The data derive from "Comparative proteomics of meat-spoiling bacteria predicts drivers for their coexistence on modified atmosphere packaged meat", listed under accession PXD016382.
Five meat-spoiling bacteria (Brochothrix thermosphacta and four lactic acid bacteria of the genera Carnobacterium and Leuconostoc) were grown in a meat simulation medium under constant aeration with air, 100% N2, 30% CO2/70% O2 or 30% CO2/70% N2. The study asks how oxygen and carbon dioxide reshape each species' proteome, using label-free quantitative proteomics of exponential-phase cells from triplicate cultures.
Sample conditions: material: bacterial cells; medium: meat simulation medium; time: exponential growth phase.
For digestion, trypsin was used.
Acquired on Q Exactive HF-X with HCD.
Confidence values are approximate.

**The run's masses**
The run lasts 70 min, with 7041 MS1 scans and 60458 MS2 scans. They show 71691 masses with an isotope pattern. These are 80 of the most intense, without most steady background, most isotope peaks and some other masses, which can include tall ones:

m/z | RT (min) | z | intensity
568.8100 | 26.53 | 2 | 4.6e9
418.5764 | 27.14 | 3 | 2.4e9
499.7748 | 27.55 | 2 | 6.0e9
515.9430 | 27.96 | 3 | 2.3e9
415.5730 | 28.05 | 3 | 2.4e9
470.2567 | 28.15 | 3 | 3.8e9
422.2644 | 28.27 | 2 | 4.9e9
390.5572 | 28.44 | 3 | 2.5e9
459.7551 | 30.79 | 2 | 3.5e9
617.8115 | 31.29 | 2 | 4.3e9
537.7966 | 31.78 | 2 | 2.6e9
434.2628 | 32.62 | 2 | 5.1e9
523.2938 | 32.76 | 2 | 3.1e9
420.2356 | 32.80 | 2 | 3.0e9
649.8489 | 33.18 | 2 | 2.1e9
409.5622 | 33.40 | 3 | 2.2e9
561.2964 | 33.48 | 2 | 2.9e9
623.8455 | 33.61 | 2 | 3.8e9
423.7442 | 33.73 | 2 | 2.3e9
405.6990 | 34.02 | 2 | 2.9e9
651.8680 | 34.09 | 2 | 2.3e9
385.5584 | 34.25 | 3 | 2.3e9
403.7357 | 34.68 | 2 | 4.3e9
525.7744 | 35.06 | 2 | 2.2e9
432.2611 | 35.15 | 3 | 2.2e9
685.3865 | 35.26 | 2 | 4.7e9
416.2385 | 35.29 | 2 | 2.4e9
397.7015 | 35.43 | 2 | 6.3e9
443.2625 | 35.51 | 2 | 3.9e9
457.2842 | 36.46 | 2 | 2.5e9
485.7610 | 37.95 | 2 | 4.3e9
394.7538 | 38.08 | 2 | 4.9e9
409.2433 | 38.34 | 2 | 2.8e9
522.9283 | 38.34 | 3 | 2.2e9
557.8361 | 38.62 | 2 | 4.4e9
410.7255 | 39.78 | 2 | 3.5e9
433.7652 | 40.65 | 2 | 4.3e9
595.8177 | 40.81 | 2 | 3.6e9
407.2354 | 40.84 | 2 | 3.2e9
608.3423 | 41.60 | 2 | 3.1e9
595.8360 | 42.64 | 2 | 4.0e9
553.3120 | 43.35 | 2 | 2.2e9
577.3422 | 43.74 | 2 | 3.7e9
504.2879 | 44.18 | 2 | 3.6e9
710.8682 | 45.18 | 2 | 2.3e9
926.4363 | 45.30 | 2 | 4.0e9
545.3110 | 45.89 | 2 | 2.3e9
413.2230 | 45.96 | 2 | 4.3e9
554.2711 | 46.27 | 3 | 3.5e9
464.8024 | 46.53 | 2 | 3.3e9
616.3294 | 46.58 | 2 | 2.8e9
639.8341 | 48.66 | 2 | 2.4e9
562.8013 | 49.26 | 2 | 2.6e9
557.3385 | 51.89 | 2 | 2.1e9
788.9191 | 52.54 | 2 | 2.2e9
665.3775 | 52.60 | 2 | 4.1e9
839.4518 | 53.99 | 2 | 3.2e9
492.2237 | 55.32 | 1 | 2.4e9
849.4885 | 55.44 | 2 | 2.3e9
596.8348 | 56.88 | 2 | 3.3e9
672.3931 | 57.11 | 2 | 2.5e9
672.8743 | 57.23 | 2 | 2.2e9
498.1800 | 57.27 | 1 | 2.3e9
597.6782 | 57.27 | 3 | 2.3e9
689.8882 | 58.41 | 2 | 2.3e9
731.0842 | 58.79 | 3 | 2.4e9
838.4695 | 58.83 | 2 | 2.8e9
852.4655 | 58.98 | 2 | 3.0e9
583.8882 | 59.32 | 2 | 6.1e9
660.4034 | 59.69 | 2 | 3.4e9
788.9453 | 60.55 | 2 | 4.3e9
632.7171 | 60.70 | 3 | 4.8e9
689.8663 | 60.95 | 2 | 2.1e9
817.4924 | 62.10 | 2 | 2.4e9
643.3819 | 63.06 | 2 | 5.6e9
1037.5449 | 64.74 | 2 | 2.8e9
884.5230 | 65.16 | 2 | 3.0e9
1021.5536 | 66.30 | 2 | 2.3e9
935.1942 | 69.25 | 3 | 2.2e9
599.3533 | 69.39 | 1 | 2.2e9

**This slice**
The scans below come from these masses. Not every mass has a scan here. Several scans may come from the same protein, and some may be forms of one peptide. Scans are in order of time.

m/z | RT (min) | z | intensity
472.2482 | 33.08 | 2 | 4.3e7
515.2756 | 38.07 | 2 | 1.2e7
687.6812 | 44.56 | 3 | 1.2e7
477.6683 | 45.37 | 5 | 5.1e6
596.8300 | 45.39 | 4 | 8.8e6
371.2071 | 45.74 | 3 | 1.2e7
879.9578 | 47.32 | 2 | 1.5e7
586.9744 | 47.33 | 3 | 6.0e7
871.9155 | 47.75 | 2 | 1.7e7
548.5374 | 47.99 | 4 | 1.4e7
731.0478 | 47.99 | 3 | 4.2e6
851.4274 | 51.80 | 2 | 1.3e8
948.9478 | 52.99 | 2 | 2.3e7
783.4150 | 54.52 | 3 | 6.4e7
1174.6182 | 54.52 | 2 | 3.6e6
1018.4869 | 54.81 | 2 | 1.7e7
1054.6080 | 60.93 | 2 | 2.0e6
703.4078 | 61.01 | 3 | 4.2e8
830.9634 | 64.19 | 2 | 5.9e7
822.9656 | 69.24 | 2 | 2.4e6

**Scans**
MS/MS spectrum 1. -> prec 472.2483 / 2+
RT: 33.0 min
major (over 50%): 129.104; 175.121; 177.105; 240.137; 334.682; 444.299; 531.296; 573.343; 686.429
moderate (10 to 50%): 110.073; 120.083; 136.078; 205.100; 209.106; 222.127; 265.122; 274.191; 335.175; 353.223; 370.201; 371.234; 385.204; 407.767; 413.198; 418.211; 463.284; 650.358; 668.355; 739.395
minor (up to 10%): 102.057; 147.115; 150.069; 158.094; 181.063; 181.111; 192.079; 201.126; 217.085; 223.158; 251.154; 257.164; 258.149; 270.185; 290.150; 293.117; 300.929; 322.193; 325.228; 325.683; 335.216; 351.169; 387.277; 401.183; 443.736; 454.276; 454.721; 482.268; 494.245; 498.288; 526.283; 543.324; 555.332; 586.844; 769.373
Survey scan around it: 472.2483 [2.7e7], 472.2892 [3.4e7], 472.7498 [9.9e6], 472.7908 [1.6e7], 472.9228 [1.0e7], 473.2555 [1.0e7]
Candidate peptides:
- GFAHIQDR - 85%
- GFAHLQDR - 15%
Ion assignments (top candidate): 110.073 = immonium H, 120.083 = immonium F, 158.094 = y1-NH3, 175.121 = y1, 177.105 = a2, 181.111 = internal AH-CO, 205.100 = b2, 209.106 = internal AH, 223.158 = internal HI-CO, 251.154 = internal HI, 290.150 = y2, 322.193 = internal AHI, 334.682 = y5++, 370.201 = y6++, 385.204 = a4, 401.183 = y3-NH3, 413.198 = b4, 418.211 = y3, 443.736 = y7++, 494.245 = internal HIQD, 498.288 = a5, 526.283 = b5, 531.296 = y4, 668.355 = y5, 739.395 = y6, 769.373 = b7

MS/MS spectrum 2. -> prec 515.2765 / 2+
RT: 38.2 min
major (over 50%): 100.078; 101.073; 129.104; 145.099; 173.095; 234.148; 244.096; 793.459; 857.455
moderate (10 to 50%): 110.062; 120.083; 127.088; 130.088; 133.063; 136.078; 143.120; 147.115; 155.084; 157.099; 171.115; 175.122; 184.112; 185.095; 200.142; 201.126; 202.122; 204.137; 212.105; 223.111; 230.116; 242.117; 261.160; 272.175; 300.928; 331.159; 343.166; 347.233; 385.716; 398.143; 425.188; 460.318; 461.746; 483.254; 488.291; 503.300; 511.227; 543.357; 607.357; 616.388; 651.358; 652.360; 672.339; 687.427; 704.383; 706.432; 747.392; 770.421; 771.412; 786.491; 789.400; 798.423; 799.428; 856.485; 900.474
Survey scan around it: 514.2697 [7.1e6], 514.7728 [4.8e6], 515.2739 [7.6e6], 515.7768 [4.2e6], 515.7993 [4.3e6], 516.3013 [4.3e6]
Candidate peptides:
- ATSYM[Oxidation]ILSK - 99%
Ion assignments: 129.104 = y1-H2O, 130.088 = y1-NH3, 136.078 = immonium Y, 145.099 = a2, 147.115 = y1, 155.084 = b2-H2O, 173.095 = b2, 234.148 = y2, 242.117 = b3-H2O, 347.233 = y3, 385.716 = y6++, 398.143 = internal SYM[Oxidation], 460.318 = y4, 511.227 = internal SYM[Oxidation]I, 543.357 = y5-CH4SO, 607.357 = y5, 770.421 = y6, 793.459 = y7-CH4SO, 857.455 = y7

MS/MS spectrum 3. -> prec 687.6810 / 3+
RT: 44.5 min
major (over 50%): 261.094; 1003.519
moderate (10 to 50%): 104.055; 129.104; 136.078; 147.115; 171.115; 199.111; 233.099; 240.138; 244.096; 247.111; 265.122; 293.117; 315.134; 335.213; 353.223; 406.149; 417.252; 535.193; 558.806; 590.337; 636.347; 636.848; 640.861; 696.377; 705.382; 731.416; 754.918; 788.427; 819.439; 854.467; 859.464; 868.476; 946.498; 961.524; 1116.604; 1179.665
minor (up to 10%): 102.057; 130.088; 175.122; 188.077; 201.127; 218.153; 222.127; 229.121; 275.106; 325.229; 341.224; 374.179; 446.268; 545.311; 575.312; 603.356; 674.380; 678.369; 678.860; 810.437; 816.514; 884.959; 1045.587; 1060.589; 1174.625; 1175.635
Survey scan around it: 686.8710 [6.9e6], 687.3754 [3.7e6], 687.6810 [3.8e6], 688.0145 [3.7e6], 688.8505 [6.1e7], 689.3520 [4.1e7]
Candidate peptides:
- EYMEVETPTLHSVAGGAAAK - 99%
Ion assignments: 102.057 = a1, 104.055 = immonium M, 129.104 = y1-H2O, 130.088 = y1-NH3, 136.078 = immonium Y, 147.115 = y1, 171.115 = internal VA, 199.111 = internal TP, 201.127 = y2-NH3, 218.153 = y2, 229.121 = internal EV, 233.099 = internal ME-CO, 261.094 = internal ME, 265.122 = a2, 275.106 = b2-H2O, 293.117 = b2, 406.149 = b3-H2O, 417.252 = y5, 535.193 = b4-H2O, 545.311 = y7, 590.337 = y13++, 640.861 = y14++, 696.377 = y15-H2O++, 705.382 = y15++, 731.416 = y9, 754.918 = y16++, 810.437 = y17-H2O++, 819.439 = y17++, 868.476 = y10, 884.959 = y18++, 1179.665 = y13

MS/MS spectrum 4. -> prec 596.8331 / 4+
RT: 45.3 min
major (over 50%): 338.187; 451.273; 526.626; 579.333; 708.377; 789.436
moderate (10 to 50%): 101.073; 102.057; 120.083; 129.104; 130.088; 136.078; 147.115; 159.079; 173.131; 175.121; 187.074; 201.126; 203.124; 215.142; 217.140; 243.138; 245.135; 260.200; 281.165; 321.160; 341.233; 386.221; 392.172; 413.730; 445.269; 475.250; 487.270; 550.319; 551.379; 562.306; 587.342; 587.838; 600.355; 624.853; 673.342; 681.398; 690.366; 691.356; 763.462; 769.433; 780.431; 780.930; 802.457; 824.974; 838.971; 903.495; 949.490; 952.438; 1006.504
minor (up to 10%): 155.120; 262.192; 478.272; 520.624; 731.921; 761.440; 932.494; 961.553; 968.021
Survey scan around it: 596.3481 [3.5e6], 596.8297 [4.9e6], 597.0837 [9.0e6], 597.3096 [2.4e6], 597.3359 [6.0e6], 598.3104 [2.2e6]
Candidate peptides:
- ALRPLPDKYHGLTDVEQIYR - 99%
Ion assignments: 101.073 = immonium Q, 102.057 = immonium E, 136.078 = immonium Y, 175.121 = y1, 215.142 = internal LT, 321.160 = y2-NH3, 338.187 = y2, 341.233 = b3, 451.273 = y3, 526.626 = b14+++, 551.379 = b5, 562.306 = y4-NH3, 579.333 = y4, 587.342 = b10-H2O++, 624.853 = b11++, 681.398 = b12++, 690.366 = y5-H2O, 691.356 = y5-NH3, 708.377 = y5, 731.921 = b13++, 763.462 = b7, 780.431 = b14-H2O++, 780.930 = b14-NH3++, 789.436 = b14++, 838.971 = b15++, 903.495 = b16++, 1006.504 = y8-NH3

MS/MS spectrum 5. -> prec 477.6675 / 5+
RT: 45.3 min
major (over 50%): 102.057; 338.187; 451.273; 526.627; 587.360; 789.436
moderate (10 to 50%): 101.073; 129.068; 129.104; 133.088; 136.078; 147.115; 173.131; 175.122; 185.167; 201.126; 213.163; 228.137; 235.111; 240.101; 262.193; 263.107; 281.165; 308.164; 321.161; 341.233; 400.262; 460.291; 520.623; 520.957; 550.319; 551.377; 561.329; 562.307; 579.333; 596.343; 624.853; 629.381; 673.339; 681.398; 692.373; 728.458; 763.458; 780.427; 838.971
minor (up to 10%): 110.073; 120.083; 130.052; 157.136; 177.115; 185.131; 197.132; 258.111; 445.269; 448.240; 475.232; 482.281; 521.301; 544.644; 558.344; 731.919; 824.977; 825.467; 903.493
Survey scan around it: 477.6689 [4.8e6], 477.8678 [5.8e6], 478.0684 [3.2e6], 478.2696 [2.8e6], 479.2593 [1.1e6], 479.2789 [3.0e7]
Same neutral mass as scan 4, at another charge and at about the same time. The peaks in common include that scan's b14++, b14+++, b15++, b16++, y1, y2, y3 and y4.
Candidate peptides:
- ALRPLPDKYHGLTDVEQIYR - 99%
Ion assignments: 101.073 = immonium Q, 102.057 = immonium E, 110.073 = immonium H, 136.078 = immonium Y, 157.136 = a2, 175.122 = y1, 185.131 = b2, 240.101 = internal EQ-H2O, 258.111 = internal EQ, 321.161 = y2-NH3, 338.187 = y2, 341.233 = b3, 451.273 = y3, 526.627 = b14+++, 551.377 = b5, 562.307 = y4-NH3, 579.333 = y4, 596.343 = b10++, 624.853 = b11++, 681.398 = b12++, 731.919 = b13++, 763.458 = b7, 780.427 = b14-H2O++, 789.436 = b14++, 838.971 = b15++, 903.493 = b16++

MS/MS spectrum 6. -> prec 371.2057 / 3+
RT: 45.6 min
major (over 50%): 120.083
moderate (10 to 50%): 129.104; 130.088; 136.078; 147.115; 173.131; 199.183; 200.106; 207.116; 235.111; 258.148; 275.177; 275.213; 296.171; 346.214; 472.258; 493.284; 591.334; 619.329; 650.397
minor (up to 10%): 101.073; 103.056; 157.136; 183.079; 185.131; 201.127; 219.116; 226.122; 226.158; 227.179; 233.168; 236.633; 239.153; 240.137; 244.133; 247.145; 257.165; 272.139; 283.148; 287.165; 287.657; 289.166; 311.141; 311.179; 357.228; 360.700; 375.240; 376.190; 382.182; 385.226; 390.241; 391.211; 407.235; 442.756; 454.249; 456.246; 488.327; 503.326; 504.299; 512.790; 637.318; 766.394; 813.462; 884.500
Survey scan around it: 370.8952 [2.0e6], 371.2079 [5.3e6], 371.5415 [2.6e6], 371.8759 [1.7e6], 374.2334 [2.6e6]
Candidate peptides:
- SLRDFFAQK - 99%
Ion assignments: 101.073 = immonium Q, 120.083 = immonium F, 129.104 = y1-H2O, 130.088 = y1-NH3, 147.115 = y1, 173.131 = a2, 200.106 = internal AQ, 201.127 = b2, 219.116 = internal FA, 236.633 = b4++, 247.145 = y4++, 257.165 = y2-H2O, 258.148 = y2-NH3, 272.139 = internal RD, 275.177 = y2, 346.214 = y3, 357.228 = b3, 385.226 = internal LRD, 454.249 = b4-H2O, 456.246 = y7++, 472.258 = b4, 493.284 = y4, 512.790 = y8++, 591.334 = a5, 619.329 = b5, 766.394 = b6
Looks chimeric with: LLAYFIDKK, 3+, precursor 370.90. Ions: 227.179 = b2, 275.213 = y2, 390.241 = y3, 503.326 = y4, 650.397 = y5, 813.462 = y6, 884.500 = y7

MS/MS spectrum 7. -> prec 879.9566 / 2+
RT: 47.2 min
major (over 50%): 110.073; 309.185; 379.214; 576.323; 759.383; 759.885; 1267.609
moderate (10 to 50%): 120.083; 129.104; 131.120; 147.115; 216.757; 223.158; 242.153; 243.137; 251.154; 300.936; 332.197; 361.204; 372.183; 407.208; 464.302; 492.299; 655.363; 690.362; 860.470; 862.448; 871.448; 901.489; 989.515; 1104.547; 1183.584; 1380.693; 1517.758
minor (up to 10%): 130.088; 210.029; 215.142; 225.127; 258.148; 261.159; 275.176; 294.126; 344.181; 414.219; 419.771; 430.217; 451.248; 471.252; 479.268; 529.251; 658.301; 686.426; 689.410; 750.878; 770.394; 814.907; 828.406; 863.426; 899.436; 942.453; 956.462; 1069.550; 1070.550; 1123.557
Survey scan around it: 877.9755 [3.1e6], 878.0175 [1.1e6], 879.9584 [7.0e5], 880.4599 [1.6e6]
Candidate peptides:
- LQHLYDEGINPFGQK - 99%
Ion assignments: 110.073 = immonium H, 120.083 = immonium F, 129.104 = y1-H2O, 130.088 = y1-NH3, 147.115 = y1, 223.158 = internal HL-CO, 225.127 = b2-NH3, 242.153 = b2, 251.154 = internal HL, 258.148 = y2-NH3, 275.176 = y2, 332.197 = y3, 361.204 = b3-H2O, 379.214 = b3, 414.219 = internal HLY, 430.217 = internal PFGQ, 464.302 = a4, 479.268 = y4, 492.299 = b4, 529.251 = internal HLYD, 576.323 = y5, 655.363 = b5, 690.362 = y6, 759.383 = y13++, 759.885 = y13++ isotope, 770.394 = b6, 814.907 = y14-NH3++, 860.470 = y8, 871.448 = parent-NH3++, 899.436 = b7, 956.462 = b8, 989.515 = y9, 1069.550 = b9, 1070.550 = b9 isotope, 1104.547 = y10, 1183.584 = b10, 1267.609 = y11, 1380.693 = y12, 1517.758 = y13

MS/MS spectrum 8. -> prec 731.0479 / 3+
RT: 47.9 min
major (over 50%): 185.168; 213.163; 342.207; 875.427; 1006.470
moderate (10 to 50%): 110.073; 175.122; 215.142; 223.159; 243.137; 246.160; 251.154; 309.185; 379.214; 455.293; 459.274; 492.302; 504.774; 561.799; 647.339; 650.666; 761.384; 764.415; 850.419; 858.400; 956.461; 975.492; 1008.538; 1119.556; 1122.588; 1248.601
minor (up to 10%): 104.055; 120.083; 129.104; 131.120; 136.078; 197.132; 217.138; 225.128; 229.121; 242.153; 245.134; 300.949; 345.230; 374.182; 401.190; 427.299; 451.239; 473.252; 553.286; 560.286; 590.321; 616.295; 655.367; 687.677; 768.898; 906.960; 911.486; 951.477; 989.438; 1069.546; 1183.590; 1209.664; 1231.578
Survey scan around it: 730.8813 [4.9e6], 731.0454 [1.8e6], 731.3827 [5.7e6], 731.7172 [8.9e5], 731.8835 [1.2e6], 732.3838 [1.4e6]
Against scan 7, the neutral mass is about 432.22 Da heavier. Shared peaks include that scan's b2, b3, b4, b5, b8, b9 and b10. Moved by the same mass, divided by the ion's charge: that scan's y3 to 764.415 (y6 here), y4 to 911.486 (y7 here), y5 to 1008.538 (y8 here), y6 to 1122.588 (y9 here), y13++ to 975.492 (y16++ here).
Candidate peptides:
- LQHLYDEGINPFGQKFER - 99%
Ion assignments: 110.073 = immonium H, 120.083 = immonium F, 136.078 = immonium Y, 175.122 = y1, 225.128 = b2-NH3, 242.153 = b2, 379.214 = b3, 451.239 = y3, 492.302 = b4, 504.774 = y8++, 553.286 = y9-NH3++, 561.799 = y9++, 650.666 = y16+++, 655.367 = b5, 764.415 = y6, 850.419 = y14++, 906.960 = y15++, 911.486 = y7, 956.461 = b8, 975.492 = y16++, 1008.538 = y8, 1069.546 = b9, 1122.588 = y9, 1183.590 = b10
Looks chimeric with: LVELMNNGMNVAR, 2+, precursor 730.88. Ions: 213.163 = b2, 246.160 = y2, 342.207 = b3, 345.230 = y3, 455.293 = b4, 459.274 = y4, 647.339 = y6, 761.384 = y7, 875.427 = y8, 1006.470 = y9, 1119.556 = y10, 1248.601 = y11

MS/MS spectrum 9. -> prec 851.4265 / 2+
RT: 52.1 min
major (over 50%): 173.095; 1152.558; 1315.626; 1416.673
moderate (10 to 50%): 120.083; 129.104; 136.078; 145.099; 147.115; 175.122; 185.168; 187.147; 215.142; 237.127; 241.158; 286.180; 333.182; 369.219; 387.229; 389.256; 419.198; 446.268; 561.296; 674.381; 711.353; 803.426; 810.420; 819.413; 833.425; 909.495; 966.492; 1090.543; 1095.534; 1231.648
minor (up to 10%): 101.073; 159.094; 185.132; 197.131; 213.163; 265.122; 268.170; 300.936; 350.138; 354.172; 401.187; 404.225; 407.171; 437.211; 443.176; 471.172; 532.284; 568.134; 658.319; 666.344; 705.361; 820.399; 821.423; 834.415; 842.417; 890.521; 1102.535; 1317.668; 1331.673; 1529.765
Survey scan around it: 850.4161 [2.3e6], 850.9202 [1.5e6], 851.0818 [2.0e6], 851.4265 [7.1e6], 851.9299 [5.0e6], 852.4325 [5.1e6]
Candidate peptides:
- TAITYGEYELDLGEK - 99%
Ion assignments: 129.104 = y1-H2O, 136.078 = immonium Y, 145.099 = a2, 147.115 = y1, 173.095 = b2, 185.132 = internal AI, 187.147 = internal IT-CO, 197.131 = internal IT-H2O, 215.142 = internal IT, 237.127 = internal TY-CO, 265.122 = internal TY, 268.170 = b3-H2O, 286.180 = b3, 333.182 = y3, 350.138 = internal YGE, 369.219 = b4-H2O, 387.229 = b4, 446.268 = y4, 532.284 = b5-H2O, 561.296 = y5, 658.319 = y11++, 674.381 = y6, 803.426 = y7, 842.417 = parent-H2O++, 966.492 = y8, 1095.534 = y9, 1152.558 = y10, 1315.626 = y11, 1416.673 = y12, 1529.765 = y13

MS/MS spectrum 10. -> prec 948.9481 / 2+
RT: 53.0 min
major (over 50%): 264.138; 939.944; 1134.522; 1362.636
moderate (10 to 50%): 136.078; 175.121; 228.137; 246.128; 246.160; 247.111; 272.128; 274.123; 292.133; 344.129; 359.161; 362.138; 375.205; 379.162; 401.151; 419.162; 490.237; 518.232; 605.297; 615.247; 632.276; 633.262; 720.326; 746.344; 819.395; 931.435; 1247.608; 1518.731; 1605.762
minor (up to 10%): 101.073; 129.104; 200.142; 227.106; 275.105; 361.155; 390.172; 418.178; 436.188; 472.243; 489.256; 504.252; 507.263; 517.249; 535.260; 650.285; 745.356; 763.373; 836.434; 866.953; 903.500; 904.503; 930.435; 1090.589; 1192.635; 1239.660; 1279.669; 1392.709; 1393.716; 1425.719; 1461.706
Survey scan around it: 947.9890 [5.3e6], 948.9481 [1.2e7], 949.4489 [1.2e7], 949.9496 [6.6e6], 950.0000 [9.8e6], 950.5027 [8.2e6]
Candidate peptides:
- QYSGVDLWEVDTEEAR - 99%
Ion assignments: 101.073 = a1, 136.078 = immonium Y, 175.121 = y1, 246.160 = y2, 264.138 = a2, 272.128 = internal GVD, 274.123 = b2-H2O, 275.105 = b2-NH3, 292.133 = b2, 359.161 = internal SGVD, 361.155 = b3-H2O, 362.138 = b3-NH3, 375.205 = y3, 379.162 = b3, 418.178 = b4-H2O, 419.162 = b4-NH3, 436.188 = b4, 504.252 = y4, 507.263 = a5, 517.249 = b5-H2O, 518.232 = b5-NH3, 535.260 = b5, 605.297 = y5, 632.276 = b6-H2O, 633.262 = b6-NH3, 650.285 = b6, 720.326 = y6, 745.356 = b7-H2O, 746.344 = b7-NH3, 763.373 = b7, 819.395 = y7, 930.435 = y8-H2O, 931.435 = b8-H2O, 939.944 = parent-H2O++, 1134.522 = y9, 1247.608 = y10, 1362.636 = y11, 1461.706 = y12, 1518.731 = y13, 1605.762 = y14

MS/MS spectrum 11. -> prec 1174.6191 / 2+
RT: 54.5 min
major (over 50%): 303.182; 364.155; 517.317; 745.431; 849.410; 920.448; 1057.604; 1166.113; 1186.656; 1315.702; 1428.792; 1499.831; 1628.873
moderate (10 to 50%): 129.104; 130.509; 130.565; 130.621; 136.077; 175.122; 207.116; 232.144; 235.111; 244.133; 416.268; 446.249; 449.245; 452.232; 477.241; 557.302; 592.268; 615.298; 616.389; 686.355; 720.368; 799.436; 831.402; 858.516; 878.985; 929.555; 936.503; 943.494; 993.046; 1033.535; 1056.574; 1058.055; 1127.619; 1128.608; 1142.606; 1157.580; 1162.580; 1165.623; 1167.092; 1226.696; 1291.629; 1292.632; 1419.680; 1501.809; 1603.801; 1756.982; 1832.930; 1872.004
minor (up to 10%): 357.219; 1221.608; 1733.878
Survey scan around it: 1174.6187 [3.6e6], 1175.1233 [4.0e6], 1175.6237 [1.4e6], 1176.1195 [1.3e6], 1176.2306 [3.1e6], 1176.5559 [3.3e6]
Candidate peptides:
- YAEIDKEALEEQAIEVTIAGR - 99%
Ion assignments: 136.077 = immonium Y, 175.122 = y1, 207.116 = a2, 232.144 = y2, 235.111 = b2, 244.133 = internal DK, 303.182 = y3, 357.219 = internal IDK, 364.155 = b3, 416.268 = y4, 449.245 = a4, 477.241 = b4, 517.317 = y5, 592.268 = b5, 616.389 = y6, 720.368 = b6, 745.431 = y7, 831.402 = b7-H2O, 849.410 = b7, 858.516 = y8, 878.985 = y16++, 920.448 = b8, 929.555 = y9, 936.503 = y17++, 993.046 = y18++, 1033.535 = b9, 1162.580 = b10, 1165.623 = parent-H2O++, 1166.113 = parent-NH3++, 1186.656 = y11, 1291.629 = b11, 1292.632 = b11 isotope, 1315.702 = y12, 1419.680 = b12, 1428.792 = y13, 1499.831 = y14, 1603.801 = b14, 1628.873 = y15, 1756.982 = y16, 1872.004 = y17

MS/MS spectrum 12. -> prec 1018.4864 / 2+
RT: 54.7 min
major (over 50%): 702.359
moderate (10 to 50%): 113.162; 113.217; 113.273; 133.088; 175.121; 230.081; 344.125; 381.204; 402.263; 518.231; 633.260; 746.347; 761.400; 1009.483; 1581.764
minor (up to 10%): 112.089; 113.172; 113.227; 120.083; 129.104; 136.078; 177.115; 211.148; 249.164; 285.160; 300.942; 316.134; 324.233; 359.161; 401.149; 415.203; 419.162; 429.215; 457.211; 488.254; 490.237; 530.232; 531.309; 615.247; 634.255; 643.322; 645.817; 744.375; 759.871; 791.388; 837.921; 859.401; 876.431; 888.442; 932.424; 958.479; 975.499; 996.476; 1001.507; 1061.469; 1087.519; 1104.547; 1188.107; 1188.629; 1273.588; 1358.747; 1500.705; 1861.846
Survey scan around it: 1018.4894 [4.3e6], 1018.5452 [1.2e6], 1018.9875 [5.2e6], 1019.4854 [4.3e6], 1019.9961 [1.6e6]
Candidate peptides:
- [Gln->pyro-Glu]-QYSGVDLWEVDTEEARR - 99%
Ion assignments: 112.089 = immonium R-NH3, 136.078 = immonium Y, 175.121 = y1, 316.134 = internal WE, 344.125 = b3-H2O, 359.161 = internal SGVD, 401.149 = b4-H2O, 402.263 = y3, 415.203 = internal DLW, 419.162 = b4, 488.254 = y8++, 490.237 = a5, 518.231 = b5, 530.232 = internal WEVD, 531.309 = y4, 615.247 = b6-H2O, 633.260 = b6, 643.322 = y5-NH3, 645.817 = y10++, 702.359 = y11++, 744.375 = y6-NH3, 746.347 = b7, 759.871 = y12++, 761.400 = y6, 837.921 = y14++, 859.401 = y7-NH3, 876.431 = y7, 932.424 = b8, 958.479 = y8-NH3, 975.499 = y8, 1009.483 = parent-H2O++, 1061.469 = b9, 1087.519 = y9-NH3, 1104.547 = y9, 1273.588 = y10-NH3, 1861.846 = b16

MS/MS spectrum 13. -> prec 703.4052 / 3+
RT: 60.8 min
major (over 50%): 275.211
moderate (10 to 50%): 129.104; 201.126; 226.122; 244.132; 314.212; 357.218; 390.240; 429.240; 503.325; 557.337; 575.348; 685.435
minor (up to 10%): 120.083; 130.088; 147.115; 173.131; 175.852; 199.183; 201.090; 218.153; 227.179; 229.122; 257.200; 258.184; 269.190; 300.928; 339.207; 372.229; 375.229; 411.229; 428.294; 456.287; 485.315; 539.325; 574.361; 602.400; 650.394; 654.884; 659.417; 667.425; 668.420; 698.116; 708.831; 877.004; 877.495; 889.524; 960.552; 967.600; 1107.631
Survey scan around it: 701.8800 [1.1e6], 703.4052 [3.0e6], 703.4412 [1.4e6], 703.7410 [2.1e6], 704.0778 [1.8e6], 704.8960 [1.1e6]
Candidate peptides:
- LIEPTFVFGHPLEISPLAK - 90%
Ion assignments: 120.083 = immonium F, 129.104 = y1-H2O, 130.088 = y1-NH3, 147.115 = y1, 199.183 = a2, 201.126 = y2-NH3, 218.153 = y2, 227.179 = b2, 314.212 = y3-NH3, 428.294 = y4, 654.884 = y12++, 877.004 = y16++, 967.600 = y9

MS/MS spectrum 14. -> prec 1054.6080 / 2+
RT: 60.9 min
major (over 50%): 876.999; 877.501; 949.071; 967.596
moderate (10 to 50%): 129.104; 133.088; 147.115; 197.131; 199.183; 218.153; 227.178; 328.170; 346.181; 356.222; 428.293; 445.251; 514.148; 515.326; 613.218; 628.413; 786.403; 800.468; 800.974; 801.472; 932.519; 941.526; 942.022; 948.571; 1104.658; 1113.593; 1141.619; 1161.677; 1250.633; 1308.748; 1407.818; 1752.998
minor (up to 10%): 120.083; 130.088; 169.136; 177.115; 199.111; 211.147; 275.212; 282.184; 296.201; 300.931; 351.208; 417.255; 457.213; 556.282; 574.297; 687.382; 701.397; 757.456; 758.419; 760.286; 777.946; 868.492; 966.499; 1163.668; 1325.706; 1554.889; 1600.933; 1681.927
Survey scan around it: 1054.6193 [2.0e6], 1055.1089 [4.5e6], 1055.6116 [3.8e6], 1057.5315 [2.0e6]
The same neutral mass as scan 13, at another charge and at about the same time. Shared peaks include scan 13's b2, y1, y2, y4, y9 and y16++.
Candidate peptides:
- LIEPTFVFGHPLEISPLAK - 99%
Ion assignments: 120.083 = immonium F, 129.104 = y1-H2O, 130.088 = y1-NH3, 147.115 = y1, 199.111 = internal PT, 199.183 = a2, 211.147 = internal PL, 218.153 = y2, 227.178 = b2, 282.184 = internal PLA, 328.170 = internal PTF-H2O, 346.181 = internal PTF, 356.222 = b3, 428.293 = y4, 445.251 = internal PTFV, 515.326 = y5, 628.413 = y6, 701.397 = b6, 757.456 = y7, 777.946 = y14++, 800.468 = b7, 868.492 = y16-NH3++, 876.999 = y16++, 877.501 = y16++ isotope, 932.519 = y17-H2O++, 941.526 = y17++, 942.022 = y17++ isotope, 967.596 = y9, 1104.658 = y10, 1141.619 = b10, 1161.677 = y11, 1308.748 = y12, 1407.818 = y13, 1554.889 = y14, 1752.998 = y16

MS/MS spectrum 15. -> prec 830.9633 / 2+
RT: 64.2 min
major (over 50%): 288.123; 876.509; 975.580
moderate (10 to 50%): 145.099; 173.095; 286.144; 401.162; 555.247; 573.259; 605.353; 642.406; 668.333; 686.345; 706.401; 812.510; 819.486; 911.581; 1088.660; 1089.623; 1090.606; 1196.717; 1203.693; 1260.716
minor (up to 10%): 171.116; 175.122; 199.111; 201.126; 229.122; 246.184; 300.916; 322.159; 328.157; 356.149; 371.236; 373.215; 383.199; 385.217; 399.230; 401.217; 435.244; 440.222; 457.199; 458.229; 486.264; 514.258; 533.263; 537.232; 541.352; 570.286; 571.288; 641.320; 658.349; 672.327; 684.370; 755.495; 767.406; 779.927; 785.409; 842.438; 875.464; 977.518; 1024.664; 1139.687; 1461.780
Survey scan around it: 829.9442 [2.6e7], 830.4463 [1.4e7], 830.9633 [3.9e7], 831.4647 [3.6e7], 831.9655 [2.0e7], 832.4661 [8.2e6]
Candidate peptides:
- TADLGDIVGITGLLM[Oxidation]R - 99%
Ion assignments: 145.099 = a2, 171.116 = internal LG, 173.095 = b2, 175.122 = y1, 201.126 = internal DL-CO, 229.122 = internal DL, 286.144 = internal DLG, 288.123 = b3, 322.159 = y2, 371.236 = internal VGIT, 383.199 = b4-H2O, 385.217 = internal GDIV, 399.230 = internal LGDI, 435.244 = y3, 440.222 = b5-H2O, 458.229 = b5, 541.352 = y5-CH4SO, 555.247 = b6-H2O, 573.259 = b6, 605.353 = y5, 642.406 = y6-CH4SO, 658.349 = a7, 668.333 = b7-H2O, 686.345 = b7, 706.401 = y6, 767.406 = b8-H2O, 785.409 = b8, 812.510 = y8-CH4SO, 819.486 = y7, 842.438 = b9, 876.509 = y8, 911.581 = y9-CH4SO, 975.580 = y9, 1024.664 = y10-CH4SO, 1088.660 = y10, 1139.687 = y11-CH4SO, 1196.717 = y12-CH4SO, 1203.693 = y11, 1260.716 = y12
Looks chimeric with: TPEEILTDILGDDVK, 2+, precursor 829.44. Ions: 199.111 = b2, 246.184 = y2, 328.157 = b3, 457.199 = b4, 533.263 = y5, 570.286 = b5

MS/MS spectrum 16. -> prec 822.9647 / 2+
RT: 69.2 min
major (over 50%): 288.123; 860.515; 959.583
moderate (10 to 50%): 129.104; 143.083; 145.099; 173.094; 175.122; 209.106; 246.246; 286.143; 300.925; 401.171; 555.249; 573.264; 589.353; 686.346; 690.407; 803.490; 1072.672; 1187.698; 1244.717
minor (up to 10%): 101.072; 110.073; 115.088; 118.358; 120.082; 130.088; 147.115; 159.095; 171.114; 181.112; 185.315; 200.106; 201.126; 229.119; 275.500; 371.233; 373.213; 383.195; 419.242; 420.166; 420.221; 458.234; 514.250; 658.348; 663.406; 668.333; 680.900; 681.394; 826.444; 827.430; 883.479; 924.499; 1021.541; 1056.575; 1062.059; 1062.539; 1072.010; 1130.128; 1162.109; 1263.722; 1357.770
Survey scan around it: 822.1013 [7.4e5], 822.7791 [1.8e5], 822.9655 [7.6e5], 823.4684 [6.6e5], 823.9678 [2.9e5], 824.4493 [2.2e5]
Compared with scan 15, this peptide measures about 16.00 Da lighter. Shared peaks include that scan's b2, b3, b5, b6, b7 and y1. Shifted by that mass: scan 15's y5 to 589.353, y6 to 690.407, y7 to 803.490, y8 to 860.515, y9 to 959.583.
Candidate peptides:
- TADLGDIVGITGLLMR - 99%
Ion assignments: 145.099 = a2, 171.114 = internal LG, 173.094 = b2, 175.122 = y1, 201.126 = internal DL-CO, 229.119 = internal DL, 286.143 = internal DLG, 288.123 = b3, 371.233 = internal VGIT, 383.195 = b4-H2O, 401.171 = internal DLGD, 458.234 = b5, 555.249 = b6-H2O, 573.264 = b6, 589.353 = y5, 658.348 = a7, 668.333 = b7-H2O, 686.346 = b7, 690.407 = y6, 803.490 = y7, 860.515 = y8, 959.583 = y9, 1056.575 = b11, 1072.672 = y10, 1187.698 = y11, 1244.717 = y12

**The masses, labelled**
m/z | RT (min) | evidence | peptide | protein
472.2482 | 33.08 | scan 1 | GFAHIQDR | lysS
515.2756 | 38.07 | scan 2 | ATSYM[Oxidation]ILSK | lysS
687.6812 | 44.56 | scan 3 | EYMEVETPTLHSVAGGAAAK | lysS
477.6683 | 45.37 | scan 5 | ALRPLPDKYHGLTDVEQIYR | lysS
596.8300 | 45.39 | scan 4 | ALRPLPDKYHGLTDVEQIYR | lysS
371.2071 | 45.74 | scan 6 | SLRDFFAQK | lysS
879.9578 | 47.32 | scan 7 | LQHLYDEGINPFGQK | lysS
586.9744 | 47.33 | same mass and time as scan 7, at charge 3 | LQHLYDEGINPFGQK | lysS
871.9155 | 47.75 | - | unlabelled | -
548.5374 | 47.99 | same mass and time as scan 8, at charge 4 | LQHLYDEGINPFGQKFER | lysS
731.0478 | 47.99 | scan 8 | LQHLYDEGINPFGQKFER | lysS
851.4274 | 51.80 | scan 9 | TAITYGEYELDLGEK | lysS
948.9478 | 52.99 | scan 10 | QYSGVDLWEVDTEEAR | lysS
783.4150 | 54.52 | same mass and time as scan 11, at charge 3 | YAEIDKEALEEQAIEVTIAGR | lysS
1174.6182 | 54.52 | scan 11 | YAEIDKEALEEQAIEVTIAGR | lysS
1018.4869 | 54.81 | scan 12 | [Gln->pyro-Glu]-QYSGVDLWEVDTEEARR | lysS
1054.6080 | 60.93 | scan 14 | LIEPTFVFGHPLEISPLAK | lysS
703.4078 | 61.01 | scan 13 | LIEPTFVFGHPLEISPLAK | lysS
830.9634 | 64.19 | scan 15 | TADLGDIVGITGLLM[Oxidation]R | lysS
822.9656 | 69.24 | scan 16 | TADLGDIVGITGLLMR | lysS

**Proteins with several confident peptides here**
- Scans 1, 2, 3, 4, 5, 6, 7, 8, 9, 10, 11, 12, 13, 14, 15 and 16: 13 peptides of Lysine--tRNA ligase (lysS, A0A291BXU3). These scans cover residues 28-45, 56-76, 87-94, 117-132, 142-170, 195-223, 311-325, 337-353 and 384-402 of its 506 residues.